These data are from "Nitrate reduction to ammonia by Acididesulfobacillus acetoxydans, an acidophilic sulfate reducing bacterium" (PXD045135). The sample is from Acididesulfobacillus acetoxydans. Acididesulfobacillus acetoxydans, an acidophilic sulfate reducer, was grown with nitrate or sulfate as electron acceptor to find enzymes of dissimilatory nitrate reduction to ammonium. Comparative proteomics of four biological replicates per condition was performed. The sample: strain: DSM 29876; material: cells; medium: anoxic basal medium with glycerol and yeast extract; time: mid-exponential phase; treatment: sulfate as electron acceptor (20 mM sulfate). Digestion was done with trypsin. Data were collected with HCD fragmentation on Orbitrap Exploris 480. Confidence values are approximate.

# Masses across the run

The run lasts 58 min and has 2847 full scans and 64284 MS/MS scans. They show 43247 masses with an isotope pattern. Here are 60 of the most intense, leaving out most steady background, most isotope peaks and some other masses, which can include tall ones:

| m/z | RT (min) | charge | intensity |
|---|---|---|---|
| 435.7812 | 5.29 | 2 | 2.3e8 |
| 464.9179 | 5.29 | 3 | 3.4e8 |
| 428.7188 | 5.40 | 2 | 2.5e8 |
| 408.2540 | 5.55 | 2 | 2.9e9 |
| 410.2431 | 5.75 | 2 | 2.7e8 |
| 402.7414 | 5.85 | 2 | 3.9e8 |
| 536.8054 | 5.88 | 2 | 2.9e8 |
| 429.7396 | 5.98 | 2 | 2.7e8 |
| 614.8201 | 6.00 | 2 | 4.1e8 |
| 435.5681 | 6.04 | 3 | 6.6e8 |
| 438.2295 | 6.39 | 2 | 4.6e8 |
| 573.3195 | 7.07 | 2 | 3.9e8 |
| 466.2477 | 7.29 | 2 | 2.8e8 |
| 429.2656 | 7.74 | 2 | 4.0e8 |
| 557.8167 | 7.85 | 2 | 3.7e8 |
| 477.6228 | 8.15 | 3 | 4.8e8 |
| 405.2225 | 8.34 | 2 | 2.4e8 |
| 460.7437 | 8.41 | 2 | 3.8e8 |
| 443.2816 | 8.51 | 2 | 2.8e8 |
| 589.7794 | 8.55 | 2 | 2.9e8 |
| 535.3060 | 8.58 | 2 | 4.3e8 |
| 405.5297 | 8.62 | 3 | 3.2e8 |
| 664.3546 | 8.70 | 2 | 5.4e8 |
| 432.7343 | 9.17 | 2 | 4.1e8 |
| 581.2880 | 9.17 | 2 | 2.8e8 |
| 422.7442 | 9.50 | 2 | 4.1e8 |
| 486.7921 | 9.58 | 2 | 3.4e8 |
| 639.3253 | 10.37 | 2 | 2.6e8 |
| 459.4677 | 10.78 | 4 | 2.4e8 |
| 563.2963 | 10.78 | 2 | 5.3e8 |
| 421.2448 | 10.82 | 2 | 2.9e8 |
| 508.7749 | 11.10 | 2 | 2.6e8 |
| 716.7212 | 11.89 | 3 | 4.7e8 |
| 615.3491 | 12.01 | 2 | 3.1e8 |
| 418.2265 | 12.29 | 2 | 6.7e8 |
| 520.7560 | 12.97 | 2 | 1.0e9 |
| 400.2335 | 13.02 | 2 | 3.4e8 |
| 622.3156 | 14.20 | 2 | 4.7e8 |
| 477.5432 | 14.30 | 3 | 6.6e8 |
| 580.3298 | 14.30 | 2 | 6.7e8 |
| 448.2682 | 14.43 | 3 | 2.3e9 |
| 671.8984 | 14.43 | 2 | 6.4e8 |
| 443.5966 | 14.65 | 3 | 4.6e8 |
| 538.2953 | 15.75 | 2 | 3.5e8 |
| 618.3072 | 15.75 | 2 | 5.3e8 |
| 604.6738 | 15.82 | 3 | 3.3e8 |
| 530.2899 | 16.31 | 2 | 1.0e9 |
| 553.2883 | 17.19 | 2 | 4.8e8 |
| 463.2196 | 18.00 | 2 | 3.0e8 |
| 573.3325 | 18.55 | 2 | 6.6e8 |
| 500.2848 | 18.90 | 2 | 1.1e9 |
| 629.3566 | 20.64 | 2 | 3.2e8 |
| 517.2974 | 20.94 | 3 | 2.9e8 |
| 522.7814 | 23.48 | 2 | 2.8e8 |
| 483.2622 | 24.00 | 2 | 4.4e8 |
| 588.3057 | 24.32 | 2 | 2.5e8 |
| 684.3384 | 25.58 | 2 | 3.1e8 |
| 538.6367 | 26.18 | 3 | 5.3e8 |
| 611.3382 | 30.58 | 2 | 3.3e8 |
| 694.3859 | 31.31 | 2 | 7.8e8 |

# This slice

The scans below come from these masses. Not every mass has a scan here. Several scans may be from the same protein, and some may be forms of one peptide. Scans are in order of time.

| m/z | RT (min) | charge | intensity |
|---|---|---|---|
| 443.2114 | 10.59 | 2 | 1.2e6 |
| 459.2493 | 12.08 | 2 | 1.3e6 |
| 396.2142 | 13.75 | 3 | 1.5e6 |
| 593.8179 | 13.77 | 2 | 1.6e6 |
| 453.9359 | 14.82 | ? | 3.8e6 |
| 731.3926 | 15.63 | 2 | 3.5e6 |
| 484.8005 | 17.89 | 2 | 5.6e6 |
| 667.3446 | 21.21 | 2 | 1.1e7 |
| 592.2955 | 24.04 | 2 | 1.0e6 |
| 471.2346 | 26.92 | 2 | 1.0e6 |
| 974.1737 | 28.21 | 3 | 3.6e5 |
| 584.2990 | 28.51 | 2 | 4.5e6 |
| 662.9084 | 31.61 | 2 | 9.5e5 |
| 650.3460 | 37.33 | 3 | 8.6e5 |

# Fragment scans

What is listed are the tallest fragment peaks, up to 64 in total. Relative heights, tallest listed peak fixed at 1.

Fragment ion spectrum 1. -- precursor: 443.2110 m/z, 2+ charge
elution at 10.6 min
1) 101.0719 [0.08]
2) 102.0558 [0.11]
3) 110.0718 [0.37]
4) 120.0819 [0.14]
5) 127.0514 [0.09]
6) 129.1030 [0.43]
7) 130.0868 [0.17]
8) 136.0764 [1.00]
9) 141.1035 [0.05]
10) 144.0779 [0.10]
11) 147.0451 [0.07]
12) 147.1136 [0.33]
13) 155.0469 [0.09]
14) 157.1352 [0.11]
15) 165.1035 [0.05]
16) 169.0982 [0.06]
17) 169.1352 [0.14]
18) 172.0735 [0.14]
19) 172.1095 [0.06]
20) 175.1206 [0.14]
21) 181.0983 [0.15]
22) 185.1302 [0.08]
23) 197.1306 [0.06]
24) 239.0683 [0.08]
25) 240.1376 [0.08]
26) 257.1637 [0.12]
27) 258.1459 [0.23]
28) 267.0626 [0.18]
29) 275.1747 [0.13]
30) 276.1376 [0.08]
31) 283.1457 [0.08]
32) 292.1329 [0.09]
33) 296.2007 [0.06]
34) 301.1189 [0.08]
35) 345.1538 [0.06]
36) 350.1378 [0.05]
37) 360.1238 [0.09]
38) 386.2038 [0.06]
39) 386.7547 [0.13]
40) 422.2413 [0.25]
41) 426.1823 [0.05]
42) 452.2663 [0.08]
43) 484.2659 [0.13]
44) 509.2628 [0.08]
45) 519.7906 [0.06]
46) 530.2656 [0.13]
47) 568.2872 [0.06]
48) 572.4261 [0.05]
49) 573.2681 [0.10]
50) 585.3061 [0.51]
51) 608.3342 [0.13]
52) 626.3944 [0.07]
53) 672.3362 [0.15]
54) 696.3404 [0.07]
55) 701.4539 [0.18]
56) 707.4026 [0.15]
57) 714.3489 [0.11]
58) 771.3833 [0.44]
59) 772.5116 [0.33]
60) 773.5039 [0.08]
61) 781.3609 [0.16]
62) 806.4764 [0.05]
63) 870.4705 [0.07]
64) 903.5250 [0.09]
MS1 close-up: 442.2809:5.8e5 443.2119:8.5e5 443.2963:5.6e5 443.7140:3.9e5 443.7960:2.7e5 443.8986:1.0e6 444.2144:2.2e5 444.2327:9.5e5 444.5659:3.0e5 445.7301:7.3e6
What each peak is: y1 147.11, y2 275.17, y3 422.24, y4 585.31, y5 714.35, b2 172.07, b3 301.12, y1-H2O 129.10, y1-NH3 130.09, y2-H2O 257.16, y2-NH3 258.15, y4-NH3 568.29, y5-H2O 696.34, b2-NH3 155.05, a2 144.08, int GEY 350.14, imm(Q) 101.07, imm(E) 102.06, imm(F) 120.08, imm(Y) 136.08
Match: NGEYFQK [99%]

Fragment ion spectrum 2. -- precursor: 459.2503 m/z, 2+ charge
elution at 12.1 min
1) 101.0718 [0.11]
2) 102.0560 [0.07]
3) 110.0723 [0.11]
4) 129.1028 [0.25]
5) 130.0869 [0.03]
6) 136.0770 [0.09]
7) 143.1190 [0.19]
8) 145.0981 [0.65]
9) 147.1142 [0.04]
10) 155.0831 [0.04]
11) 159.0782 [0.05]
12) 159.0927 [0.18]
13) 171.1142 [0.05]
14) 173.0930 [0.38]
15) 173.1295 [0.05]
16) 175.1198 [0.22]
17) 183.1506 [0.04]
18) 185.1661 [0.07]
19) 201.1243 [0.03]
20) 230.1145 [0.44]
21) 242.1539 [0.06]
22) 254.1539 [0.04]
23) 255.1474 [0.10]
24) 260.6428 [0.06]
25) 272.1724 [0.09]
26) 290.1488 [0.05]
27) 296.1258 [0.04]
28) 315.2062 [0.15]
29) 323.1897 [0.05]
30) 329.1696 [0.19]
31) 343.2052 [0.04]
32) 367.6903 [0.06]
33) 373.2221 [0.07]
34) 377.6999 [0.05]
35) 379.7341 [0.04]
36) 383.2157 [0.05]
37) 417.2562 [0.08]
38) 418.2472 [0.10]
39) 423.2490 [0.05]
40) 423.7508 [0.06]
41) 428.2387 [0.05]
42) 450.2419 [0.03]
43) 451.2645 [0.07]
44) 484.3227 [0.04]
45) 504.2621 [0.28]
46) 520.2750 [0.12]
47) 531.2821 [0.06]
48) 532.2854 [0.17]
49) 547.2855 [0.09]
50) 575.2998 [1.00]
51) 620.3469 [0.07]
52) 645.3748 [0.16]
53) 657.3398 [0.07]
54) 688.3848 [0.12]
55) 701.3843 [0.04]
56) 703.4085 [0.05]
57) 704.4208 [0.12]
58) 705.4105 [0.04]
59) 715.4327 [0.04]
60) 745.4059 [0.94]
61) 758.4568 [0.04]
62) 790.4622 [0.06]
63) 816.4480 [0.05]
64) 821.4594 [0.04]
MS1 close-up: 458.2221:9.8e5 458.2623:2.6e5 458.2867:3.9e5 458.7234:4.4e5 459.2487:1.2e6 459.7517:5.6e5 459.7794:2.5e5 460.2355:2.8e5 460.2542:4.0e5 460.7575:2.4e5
What each peak is: y1 175.12, y2 272.17, y3 373.22, y4 504.26, y5 575.30, y6 688.38, y7 745.41, y8 816.45, b2 173.09, b3 230.11, y2-NH3 255.15, b2-H2O 155.08, a2 145.10, prec-H2O^2+ 450.24, int GI-CO 143.12, int GI 171.11
Match: TAGIAMTPR [99%]

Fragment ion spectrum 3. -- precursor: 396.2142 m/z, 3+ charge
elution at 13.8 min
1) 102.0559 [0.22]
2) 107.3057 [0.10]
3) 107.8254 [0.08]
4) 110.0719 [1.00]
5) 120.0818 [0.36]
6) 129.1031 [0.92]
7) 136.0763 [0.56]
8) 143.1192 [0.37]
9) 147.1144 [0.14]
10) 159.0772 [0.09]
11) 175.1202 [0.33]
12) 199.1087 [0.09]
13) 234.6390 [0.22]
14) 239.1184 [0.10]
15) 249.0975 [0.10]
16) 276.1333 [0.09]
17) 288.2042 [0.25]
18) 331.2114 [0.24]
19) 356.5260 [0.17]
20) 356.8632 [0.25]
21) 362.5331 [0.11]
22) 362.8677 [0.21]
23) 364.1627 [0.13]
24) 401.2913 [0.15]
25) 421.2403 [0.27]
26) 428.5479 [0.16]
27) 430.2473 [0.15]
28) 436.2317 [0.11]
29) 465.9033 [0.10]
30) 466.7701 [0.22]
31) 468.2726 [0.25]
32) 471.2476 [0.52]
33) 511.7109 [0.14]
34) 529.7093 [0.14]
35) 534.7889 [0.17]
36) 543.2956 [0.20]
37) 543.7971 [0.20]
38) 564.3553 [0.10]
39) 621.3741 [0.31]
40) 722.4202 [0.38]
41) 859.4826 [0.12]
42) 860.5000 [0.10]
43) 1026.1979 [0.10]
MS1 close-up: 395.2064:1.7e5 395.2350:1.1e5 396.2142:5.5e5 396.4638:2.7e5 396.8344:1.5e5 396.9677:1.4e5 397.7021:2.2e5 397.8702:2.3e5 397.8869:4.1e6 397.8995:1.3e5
What each peak is: y1 175.12, y2 288.20, y3 401.29, y4 564.36, y5 621.37, y6 722.42, y7 859.48, y7^2+ 430.25, y9^2+ 543.30, y9^3+ 362.53, b2 199.11, y7-H2O^2+ 421.24, y9-NH3^2+ 534.79, int PEH 364.16, imm(E) 102.06, imm(H) 110.07, imm(Y) 136.08, y9^2+ isotope 543.80
Match: TPEHTGYLLR [99%]

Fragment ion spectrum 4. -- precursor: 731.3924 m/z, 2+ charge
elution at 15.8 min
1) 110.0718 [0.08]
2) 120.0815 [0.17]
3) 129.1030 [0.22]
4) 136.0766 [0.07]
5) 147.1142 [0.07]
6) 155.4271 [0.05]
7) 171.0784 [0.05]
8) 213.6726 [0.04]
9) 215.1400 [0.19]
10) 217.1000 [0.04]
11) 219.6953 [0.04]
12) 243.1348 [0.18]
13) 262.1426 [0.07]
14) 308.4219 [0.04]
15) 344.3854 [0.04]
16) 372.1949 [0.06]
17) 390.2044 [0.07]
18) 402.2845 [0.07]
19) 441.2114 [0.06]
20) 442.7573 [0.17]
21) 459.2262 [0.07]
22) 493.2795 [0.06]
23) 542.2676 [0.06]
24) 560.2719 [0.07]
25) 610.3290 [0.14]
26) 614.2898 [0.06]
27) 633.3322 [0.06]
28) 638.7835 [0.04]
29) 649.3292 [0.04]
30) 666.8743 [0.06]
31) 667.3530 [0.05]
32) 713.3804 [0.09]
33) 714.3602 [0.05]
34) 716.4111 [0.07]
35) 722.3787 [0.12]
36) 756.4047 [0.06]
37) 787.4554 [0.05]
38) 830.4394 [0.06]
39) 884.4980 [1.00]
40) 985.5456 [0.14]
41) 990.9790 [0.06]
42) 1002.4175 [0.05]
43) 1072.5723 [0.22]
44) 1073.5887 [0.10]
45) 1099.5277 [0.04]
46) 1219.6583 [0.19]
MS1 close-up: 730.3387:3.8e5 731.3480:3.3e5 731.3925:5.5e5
What each peak is: y1 147.11, y3 402.28, y6 716.41, y7 787.46, y8 884.50, y8^2+ 442.76, y9 985.55, y9^2+ 493.28, y10 1072.57, y11 1219.66, y11^2+ 610.33, y12^2+ 666.87, b2 243.13, b3 390.20, y1-H2O 129.10, b3-H2O 372.19, b4-H2O 459.23, b5-H2O 560.27, b12-H2O^2+ 649.33, a2 215.14, prec-H2O^2+ 722.38, imm(F) 120.08
Match: ELFSTPAGQEVRK [99%]

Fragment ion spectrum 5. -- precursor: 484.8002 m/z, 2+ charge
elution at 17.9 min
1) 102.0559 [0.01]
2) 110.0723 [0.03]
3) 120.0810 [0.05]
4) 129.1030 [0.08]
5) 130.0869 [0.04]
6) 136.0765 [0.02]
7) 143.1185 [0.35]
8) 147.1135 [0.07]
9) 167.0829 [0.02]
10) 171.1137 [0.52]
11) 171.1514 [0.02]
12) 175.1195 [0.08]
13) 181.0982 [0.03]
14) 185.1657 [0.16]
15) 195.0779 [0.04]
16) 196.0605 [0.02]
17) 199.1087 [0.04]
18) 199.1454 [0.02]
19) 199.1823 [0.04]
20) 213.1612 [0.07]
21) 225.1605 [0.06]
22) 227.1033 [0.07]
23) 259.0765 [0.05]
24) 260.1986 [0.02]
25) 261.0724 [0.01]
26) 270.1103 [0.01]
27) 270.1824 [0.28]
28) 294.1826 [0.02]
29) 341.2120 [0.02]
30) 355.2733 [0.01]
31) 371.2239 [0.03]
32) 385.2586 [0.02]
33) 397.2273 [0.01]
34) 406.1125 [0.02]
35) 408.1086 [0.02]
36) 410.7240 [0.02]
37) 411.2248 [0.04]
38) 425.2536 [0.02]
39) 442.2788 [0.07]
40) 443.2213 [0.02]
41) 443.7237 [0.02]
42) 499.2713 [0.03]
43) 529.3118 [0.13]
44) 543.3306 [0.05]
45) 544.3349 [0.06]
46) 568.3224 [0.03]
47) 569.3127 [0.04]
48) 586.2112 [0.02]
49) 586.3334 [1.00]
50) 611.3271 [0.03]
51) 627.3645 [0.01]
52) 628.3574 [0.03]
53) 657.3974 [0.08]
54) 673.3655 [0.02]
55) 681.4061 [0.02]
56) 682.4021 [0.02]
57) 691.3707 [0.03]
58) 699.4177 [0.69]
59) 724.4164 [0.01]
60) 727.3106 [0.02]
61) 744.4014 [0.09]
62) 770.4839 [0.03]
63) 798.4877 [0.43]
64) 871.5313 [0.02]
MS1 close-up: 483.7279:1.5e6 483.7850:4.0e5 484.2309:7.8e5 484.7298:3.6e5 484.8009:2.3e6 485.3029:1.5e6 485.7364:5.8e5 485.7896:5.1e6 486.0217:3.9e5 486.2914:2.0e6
What each peak is: y1 175.12, y3 385.26, y4 442.28, y5 529.31, y6 586.33, y7 699.42, y8 798.49, b2 171.11, b3 270.18, y4-NH3 425.25, y6-H2O 568.32, y6-NH3 569.31, a2 143.12, int VV-CO 171.15, int VL-CO 185.17, int VV 199.15, int VL 213.16
Match: AVVLGSGPIR [99%]

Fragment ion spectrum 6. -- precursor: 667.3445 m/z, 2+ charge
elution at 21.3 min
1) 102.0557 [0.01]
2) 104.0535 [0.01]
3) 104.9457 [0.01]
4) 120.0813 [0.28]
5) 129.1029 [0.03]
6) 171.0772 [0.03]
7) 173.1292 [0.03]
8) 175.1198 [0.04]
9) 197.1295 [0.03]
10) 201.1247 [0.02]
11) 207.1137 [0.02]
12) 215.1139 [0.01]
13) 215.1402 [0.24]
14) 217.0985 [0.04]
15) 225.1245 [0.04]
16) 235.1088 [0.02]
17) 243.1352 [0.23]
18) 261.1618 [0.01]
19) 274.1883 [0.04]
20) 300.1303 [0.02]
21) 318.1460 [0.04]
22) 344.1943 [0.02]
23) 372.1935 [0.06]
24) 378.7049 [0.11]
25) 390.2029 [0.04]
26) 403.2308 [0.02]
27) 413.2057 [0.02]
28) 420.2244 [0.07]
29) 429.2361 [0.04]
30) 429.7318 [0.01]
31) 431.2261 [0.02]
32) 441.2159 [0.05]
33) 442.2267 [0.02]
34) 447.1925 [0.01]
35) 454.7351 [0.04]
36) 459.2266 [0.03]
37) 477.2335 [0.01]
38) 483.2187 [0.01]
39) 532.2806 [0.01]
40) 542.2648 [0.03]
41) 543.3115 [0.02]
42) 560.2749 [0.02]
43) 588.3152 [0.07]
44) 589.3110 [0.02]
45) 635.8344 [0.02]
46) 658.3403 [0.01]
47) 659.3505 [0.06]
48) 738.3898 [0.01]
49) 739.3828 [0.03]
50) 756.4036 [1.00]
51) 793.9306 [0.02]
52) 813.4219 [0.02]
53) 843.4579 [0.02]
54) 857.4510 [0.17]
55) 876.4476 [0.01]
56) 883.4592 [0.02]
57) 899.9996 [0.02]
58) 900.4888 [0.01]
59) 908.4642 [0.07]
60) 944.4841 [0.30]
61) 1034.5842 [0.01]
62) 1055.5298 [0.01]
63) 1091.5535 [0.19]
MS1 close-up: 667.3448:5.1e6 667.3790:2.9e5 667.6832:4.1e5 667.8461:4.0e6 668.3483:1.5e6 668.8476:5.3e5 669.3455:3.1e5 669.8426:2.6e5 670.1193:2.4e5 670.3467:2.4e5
Against scan 4, this peptide measures about 128.10 Da lighter. Shared peaks include that scan's b2 and b3. Shifted by that mass, divided by the ion's charge: that scan's y3 to 274.19 (y2 here), y6 to 588.32 (y5 here), y7 to 659.35 (y6 here), y8 to 756.40 (y7 here), y8^2+ to 378.70 (y7^2+ here).
What each peak is: y1 175.12, y2 274.19, y3 403.23, y5 588.32, y6 659.35, y7 756.40, y7^2+ 378.70, y8 857.45, y9 944.48, y10 1091.55, b2 243.14, b3 390.20, b4 477.23, y7-H2O 738.39, y7-NH3 739.38, y8-H2O^2+ 420.22, b2-H2O 225.12, b3-H2O 372.19, b4-H2O 459.23, b5-H2O 560.27, a1 102.06, a2 215.14, prec-H2O^2+ 658.34, int FS-CO 207.11, int FS-H2O 217.10, int FS 235.11, int LF 261.16, int PAGQE 483.22, imm(F) 120.08
Match: ELFSTPAGQEVR [99%]

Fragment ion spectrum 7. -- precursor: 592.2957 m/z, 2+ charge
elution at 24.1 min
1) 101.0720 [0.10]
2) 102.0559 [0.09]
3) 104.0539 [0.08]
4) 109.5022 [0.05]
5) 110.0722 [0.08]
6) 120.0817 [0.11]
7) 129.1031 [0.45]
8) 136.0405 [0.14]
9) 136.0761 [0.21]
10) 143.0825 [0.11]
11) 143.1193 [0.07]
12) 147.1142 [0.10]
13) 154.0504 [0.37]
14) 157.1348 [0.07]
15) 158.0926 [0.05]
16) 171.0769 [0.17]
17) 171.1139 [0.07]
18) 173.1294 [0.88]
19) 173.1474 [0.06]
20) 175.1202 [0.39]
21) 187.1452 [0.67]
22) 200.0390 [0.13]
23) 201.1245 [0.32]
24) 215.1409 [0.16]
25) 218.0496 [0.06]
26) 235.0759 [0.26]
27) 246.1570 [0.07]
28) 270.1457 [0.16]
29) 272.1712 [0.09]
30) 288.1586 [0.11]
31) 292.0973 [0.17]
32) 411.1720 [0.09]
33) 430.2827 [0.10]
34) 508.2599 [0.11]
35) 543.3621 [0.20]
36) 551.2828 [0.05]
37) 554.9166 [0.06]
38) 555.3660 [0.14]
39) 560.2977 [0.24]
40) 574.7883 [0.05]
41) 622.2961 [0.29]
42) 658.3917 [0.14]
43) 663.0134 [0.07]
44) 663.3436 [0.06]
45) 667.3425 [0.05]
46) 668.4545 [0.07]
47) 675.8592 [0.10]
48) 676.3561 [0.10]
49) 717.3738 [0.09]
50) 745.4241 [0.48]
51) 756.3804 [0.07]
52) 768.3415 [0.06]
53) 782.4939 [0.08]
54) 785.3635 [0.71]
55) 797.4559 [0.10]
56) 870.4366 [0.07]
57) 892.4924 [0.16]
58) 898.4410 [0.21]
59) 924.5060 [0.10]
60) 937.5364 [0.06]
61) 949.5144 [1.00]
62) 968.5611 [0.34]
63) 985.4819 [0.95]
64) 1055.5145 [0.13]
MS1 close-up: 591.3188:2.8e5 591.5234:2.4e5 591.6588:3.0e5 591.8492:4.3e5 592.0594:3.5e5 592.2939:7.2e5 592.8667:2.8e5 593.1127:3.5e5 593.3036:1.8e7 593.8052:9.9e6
What each peak is: y1 175.12, y2 246.16, y4 430.28, y5 543.36, y6 658.39, y7 745.42, y8 892.49, y9 949.51, b2 235.08, b3 292.10, y1-NH3 158.09, b2-CH4SO 171.08, prec-CH4SO^2+ 560.30, imm(M) 104.05, imm(F) 120.08
Match: SM[Oxidation]GFSDLAIAR [99%]

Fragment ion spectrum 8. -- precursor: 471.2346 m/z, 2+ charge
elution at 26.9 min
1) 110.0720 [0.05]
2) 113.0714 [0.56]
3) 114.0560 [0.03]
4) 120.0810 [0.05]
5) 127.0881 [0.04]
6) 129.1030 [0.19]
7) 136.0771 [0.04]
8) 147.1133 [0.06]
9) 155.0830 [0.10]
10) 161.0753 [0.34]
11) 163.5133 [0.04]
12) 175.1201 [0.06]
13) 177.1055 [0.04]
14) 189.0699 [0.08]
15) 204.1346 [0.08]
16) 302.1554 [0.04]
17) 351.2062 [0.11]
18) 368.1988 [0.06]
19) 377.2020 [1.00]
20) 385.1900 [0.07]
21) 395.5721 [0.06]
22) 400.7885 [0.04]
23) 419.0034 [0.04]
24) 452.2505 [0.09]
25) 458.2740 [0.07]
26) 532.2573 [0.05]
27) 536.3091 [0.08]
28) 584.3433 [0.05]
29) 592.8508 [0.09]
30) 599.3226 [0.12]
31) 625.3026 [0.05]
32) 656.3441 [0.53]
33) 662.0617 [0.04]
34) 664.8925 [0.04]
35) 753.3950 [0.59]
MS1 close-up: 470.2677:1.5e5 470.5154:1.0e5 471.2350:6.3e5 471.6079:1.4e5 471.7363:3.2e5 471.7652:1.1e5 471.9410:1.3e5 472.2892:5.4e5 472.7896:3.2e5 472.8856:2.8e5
What each peak is: y1 147.11, y2 204.13, y3 351.21, y4 452.25, y5 599.32, y6 656.34, y7 753.40, y7^2+ 377.20, b2 189.07, y1-H2O 129.10, y7-H2O^2+ 368.20, a2 161.08, int PG-CO 127.09, int PG 155.08, imm(F) 120.08
Match: GMPGFTFGK [99%]

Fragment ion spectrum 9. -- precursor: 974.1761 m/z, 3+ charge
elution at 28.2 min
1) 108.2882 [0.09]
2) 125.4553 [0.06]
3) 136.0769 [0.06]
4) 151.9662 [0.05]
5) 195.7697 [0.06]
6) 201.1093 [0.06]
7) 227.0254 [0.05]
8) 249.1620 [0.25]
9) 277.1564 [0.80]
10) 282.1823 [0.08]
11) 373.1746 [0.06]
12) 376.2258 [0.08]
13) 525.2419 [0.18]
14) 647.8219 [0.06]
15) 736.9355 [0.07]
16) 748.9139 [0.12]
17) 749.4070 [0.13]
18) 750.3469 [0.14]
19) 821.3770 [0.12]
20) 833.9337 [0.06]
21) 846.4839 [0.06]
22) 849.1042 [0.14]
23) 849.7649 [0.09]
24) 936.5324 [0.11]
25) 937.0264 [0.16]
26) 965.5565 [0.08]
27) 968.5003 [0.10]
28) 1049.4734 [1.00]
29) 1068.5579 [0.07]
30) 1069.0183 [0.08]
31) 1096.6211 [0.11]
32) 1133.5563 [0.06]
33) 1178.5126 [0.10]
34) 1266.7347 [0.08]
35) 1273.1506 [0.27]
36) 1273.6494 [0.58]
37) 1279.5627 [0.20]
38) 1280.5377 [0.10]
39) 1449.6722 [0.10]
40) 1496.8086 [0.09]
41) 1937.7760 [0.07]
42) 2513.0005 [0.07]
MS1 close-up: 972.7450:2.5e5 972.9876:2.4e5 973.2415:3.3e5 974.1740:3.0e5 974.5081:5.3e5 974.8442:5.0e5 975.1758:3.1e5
What each peak is: y8 750.35, y9 821.38, y11 1049.47, y11^2+ 525.24, y12 1178.51, y13 1279.56, y15 1449.67, y26^2+ 1273.15, y26^3+ 849.10, b2 277.16, b3 376.23, b18^2+ 936.53, a2 249.16, prec-NH3^3+ 968.50, int PLA 282.18, imm(Y) 136.08, b18^2+ isotope 937.03, y26^2+ isotope 1273.65
Match: YLVPLAKGEKMGALGLTEPMAGSDASGTR [90%]

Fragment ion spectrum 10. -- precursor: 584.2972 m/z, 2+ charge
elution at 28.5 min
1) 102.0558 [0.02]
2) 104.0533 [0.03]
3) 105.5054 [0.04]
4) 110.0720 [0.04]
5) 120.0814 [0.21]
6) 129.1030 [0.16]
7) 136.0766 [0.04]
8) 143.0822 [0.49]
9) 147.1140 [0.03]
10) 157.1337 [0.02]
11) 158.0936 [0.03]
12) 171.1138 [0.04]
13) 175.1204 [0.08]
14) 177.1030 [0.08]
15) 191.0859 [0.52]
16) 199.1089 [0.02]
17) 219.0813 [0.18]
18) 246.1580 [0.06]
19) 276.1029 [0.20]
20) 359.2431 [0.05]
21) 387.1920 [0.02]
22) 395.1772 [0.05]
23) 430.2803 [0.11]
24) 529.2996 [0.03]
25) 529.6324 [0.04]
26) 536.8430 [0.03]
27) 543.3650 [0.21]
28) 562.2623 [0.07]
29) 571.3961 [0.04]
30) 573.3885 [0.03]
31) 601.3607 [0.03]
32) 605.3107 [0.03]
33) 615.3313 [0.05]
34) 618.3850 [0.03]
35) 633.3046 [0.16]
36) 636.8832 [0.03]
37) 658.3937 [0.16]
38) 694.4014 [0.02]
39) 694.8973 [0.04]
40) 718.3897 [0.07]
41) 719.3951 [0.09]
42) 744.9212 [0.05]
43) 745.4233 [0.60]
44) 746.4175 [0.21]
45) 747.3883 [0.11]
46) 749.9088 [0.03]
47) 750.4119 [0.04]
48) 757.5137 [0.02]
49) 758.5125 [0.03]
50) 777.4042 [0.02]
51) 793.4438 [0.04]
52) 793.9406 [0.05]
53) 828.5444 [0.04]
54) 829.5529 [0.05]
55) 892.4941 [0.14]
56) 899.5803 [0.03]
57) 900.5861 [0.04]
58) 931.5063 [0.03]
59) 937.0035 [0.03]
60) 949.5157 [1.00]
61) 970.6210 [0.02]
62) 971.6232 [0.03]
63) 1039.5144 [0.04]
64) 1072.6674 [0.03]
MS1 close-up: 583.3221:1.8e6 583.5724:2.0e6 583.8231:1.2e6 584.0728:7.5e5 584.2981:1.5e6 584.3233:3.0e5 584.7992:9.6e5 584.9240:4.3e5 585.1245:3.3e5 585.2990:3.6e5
Against scan 7, this peptide measures about 16.00 Da lighter. Shared peaks include that scan's y1, y2, y4, y5, y6, y7, y8 and y9. Moved by the same mass: scan 7's b2 to 219.08, b3 to 276.10.
What each peak is: y1 175.12, y2 246.16, y3 359.24, y4 430.28, y5 543.37, y6 658.39, y7 745.42, y8 892.49, y9 949.52, b2 219.08, b3 276.10, y1-NH3 158.09, y9-H2O 931.51, a2 191.09, int SDLA 387.19, imm(M) 104.05, imm(F) 120.08
Match: SMGFSDLAIAR [99%]
Likely interfering peptide: RFEEALPTDAETAAAALKKAAR (4+, m/z 583.32): b4 562.26, y5 573.39, b5 633.30, y7 757.51, y8 828.54, y9 899.58, y10 970.62

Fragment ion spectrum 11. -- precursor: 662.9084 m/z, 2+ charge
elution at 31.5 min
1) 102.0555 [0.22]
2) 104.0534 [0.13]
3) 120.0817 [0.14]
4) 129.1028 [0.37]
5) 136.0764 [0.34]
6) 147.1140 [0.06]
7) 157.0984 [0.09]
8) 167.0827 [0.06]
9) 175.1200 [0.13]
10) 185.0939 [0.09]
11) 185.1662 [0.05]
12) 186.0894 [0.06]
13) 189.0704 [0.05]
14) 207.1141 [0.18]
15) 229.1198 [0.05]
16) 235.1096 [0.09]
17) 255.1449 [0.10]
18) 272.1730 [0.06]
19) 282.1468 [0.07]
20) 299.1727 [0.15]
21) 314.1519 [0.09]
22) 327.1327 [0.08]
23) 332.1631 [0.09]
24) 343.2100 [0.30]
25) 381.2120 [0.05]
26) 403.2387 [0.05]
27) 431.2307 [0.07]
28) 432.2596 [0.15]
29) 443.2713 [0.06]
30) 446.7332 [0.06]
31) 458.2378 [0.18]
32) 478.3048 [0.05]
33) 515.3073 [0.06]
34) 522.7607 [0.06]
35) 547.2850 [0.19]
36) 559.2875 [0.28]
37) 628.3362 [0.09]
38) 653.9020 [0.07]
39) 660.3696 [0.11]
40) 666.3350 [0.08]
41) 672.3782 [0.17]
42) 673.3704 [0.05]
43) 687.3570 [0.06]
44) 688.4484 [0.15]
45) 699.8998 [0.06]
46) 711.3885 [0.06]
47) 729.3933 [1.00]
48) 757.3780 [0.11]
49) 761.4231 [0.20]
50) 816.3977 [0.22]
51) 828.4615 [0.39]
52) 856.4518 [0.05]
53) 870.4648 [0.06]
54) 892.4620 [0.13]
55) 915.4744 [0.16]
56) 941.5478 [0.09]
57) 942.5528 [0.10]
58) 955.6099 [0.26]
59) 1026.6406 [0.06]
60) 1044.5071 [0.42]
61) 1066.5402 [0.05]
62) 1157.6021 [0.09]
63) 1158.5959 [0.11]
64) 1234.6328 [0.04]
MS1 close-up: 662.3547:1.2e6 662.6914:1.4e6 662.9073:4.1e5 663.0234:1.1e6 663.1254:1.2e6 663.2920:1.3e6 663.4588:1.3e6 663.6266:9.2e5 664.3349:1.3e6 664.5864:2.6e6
What each peak is: y1 147.11, y6 688.45, y9 955.61, y9^2+ 478.30, y10 1026.64, b2 186.09, b3 299.17, y1-H2O 129.10, b3-NH3 282.15, prec-H2O^2+ 653.90, imm(F) 120.08
Match: QGLAPAVPFVVVK [90%]

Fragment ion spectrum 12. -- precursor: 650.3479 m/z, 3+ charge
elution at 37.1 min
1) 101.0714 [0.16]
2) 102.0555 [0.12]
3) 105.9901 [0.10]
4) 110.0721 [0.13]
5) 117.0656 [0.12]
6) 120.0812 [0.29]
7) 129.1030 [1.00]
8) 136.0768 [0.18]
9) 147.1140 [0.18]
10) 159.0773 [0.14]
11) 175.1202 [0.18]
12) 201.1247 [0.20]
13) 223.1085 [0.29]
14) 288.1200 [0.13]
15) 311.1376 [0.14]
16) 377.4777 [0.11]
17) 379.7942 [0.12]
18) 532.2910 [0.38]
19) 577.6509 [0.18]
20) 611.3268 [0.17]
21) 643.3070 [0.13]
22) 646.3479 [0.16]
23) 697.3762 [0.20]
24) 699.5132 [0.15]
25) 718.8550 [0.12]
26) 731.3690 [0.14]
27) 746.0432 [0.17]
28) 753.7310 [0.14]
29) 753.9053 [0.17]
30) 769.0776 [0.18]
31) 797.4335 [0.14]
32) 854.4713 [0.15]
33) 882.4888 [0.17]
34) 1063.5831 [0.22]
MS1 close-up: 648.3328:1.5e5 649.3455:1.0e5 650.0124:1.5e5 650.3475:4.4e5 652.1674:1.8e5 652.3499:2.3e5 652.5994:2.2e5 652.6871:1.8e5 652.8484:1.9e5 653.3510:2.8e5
What each peak is: no ion series assigned
Match: unknown

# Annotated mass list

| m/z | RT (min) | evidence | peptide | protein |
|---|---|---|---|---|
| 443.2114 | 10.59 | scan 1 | NGEYFQK | Type I phosphodiesterase / nucleotide pyrophosphatase (A0A8S0X6W5) |
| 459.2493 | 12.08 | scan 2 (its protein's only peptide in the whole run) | TAGIAMTPR | Conserved protein (A0A8S0WLB9) (rests on one peptide) |
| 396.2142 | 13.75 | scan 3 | TPEHTGYLLR | carB |
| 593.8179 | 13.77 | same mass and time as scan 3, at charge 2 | TPEHTGYLLR | carB |
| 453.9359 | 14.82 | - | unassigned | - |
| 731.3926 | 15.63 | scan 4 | ELFSTPAGQEVRK | Malonyl CoA-acyl carrier protein transacylase (A0A8S0W501) |
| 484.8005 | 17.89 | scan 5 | AVVLGSGPIR | carB |
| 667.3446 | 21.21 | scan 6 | ELFSTPAGQEVR | Malonyl CoA-acyl carrier protein transacylase (A0A8S0W501) |
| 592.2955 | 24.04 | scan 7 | SM[Oxidation]GFSDLAIAR | carB |
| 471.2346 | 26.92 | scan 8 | GMPGFTFGK | Acyl-CoA dehydrogenase (A0A8S0XAY4) |
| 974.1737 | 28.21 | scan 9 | YLVPLAKGEKMGALGLTEPMAGSDASGTR | Acyl-CoA dehydrogenase (A0A8S0XAY4) |
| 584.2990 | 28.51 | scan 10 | SMGFSDLAIAR | carB |
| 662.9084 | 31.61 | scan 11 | QGLAPAVPFVVVK | carB |
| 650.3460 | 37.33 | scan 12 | unassigned | - |

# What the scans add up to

- Scans 3, 5, 7, 10 and 11: 4 peptides of Carbamoyl phosphate synthase large chain (carB, A0A8S0X3P5). These scans cover residues 487-497, 554-563, 872-884 and 1012-1021 of its 1065 residues.
- Scans 4 and 6: 2 peptides of Malonyl CoA-acyl carrier protein transacylase (DEACI_0863, A0A8S0W501). These scans cover residues 21-33 of its 312 residues.
- Scans 8 and 9: 2 peptides of Acyl-CoA dehydrogenase (DEACI_1119, A0A8S0XAY4). These scans cover residues 110-138 and 189-197 of its 380 residues.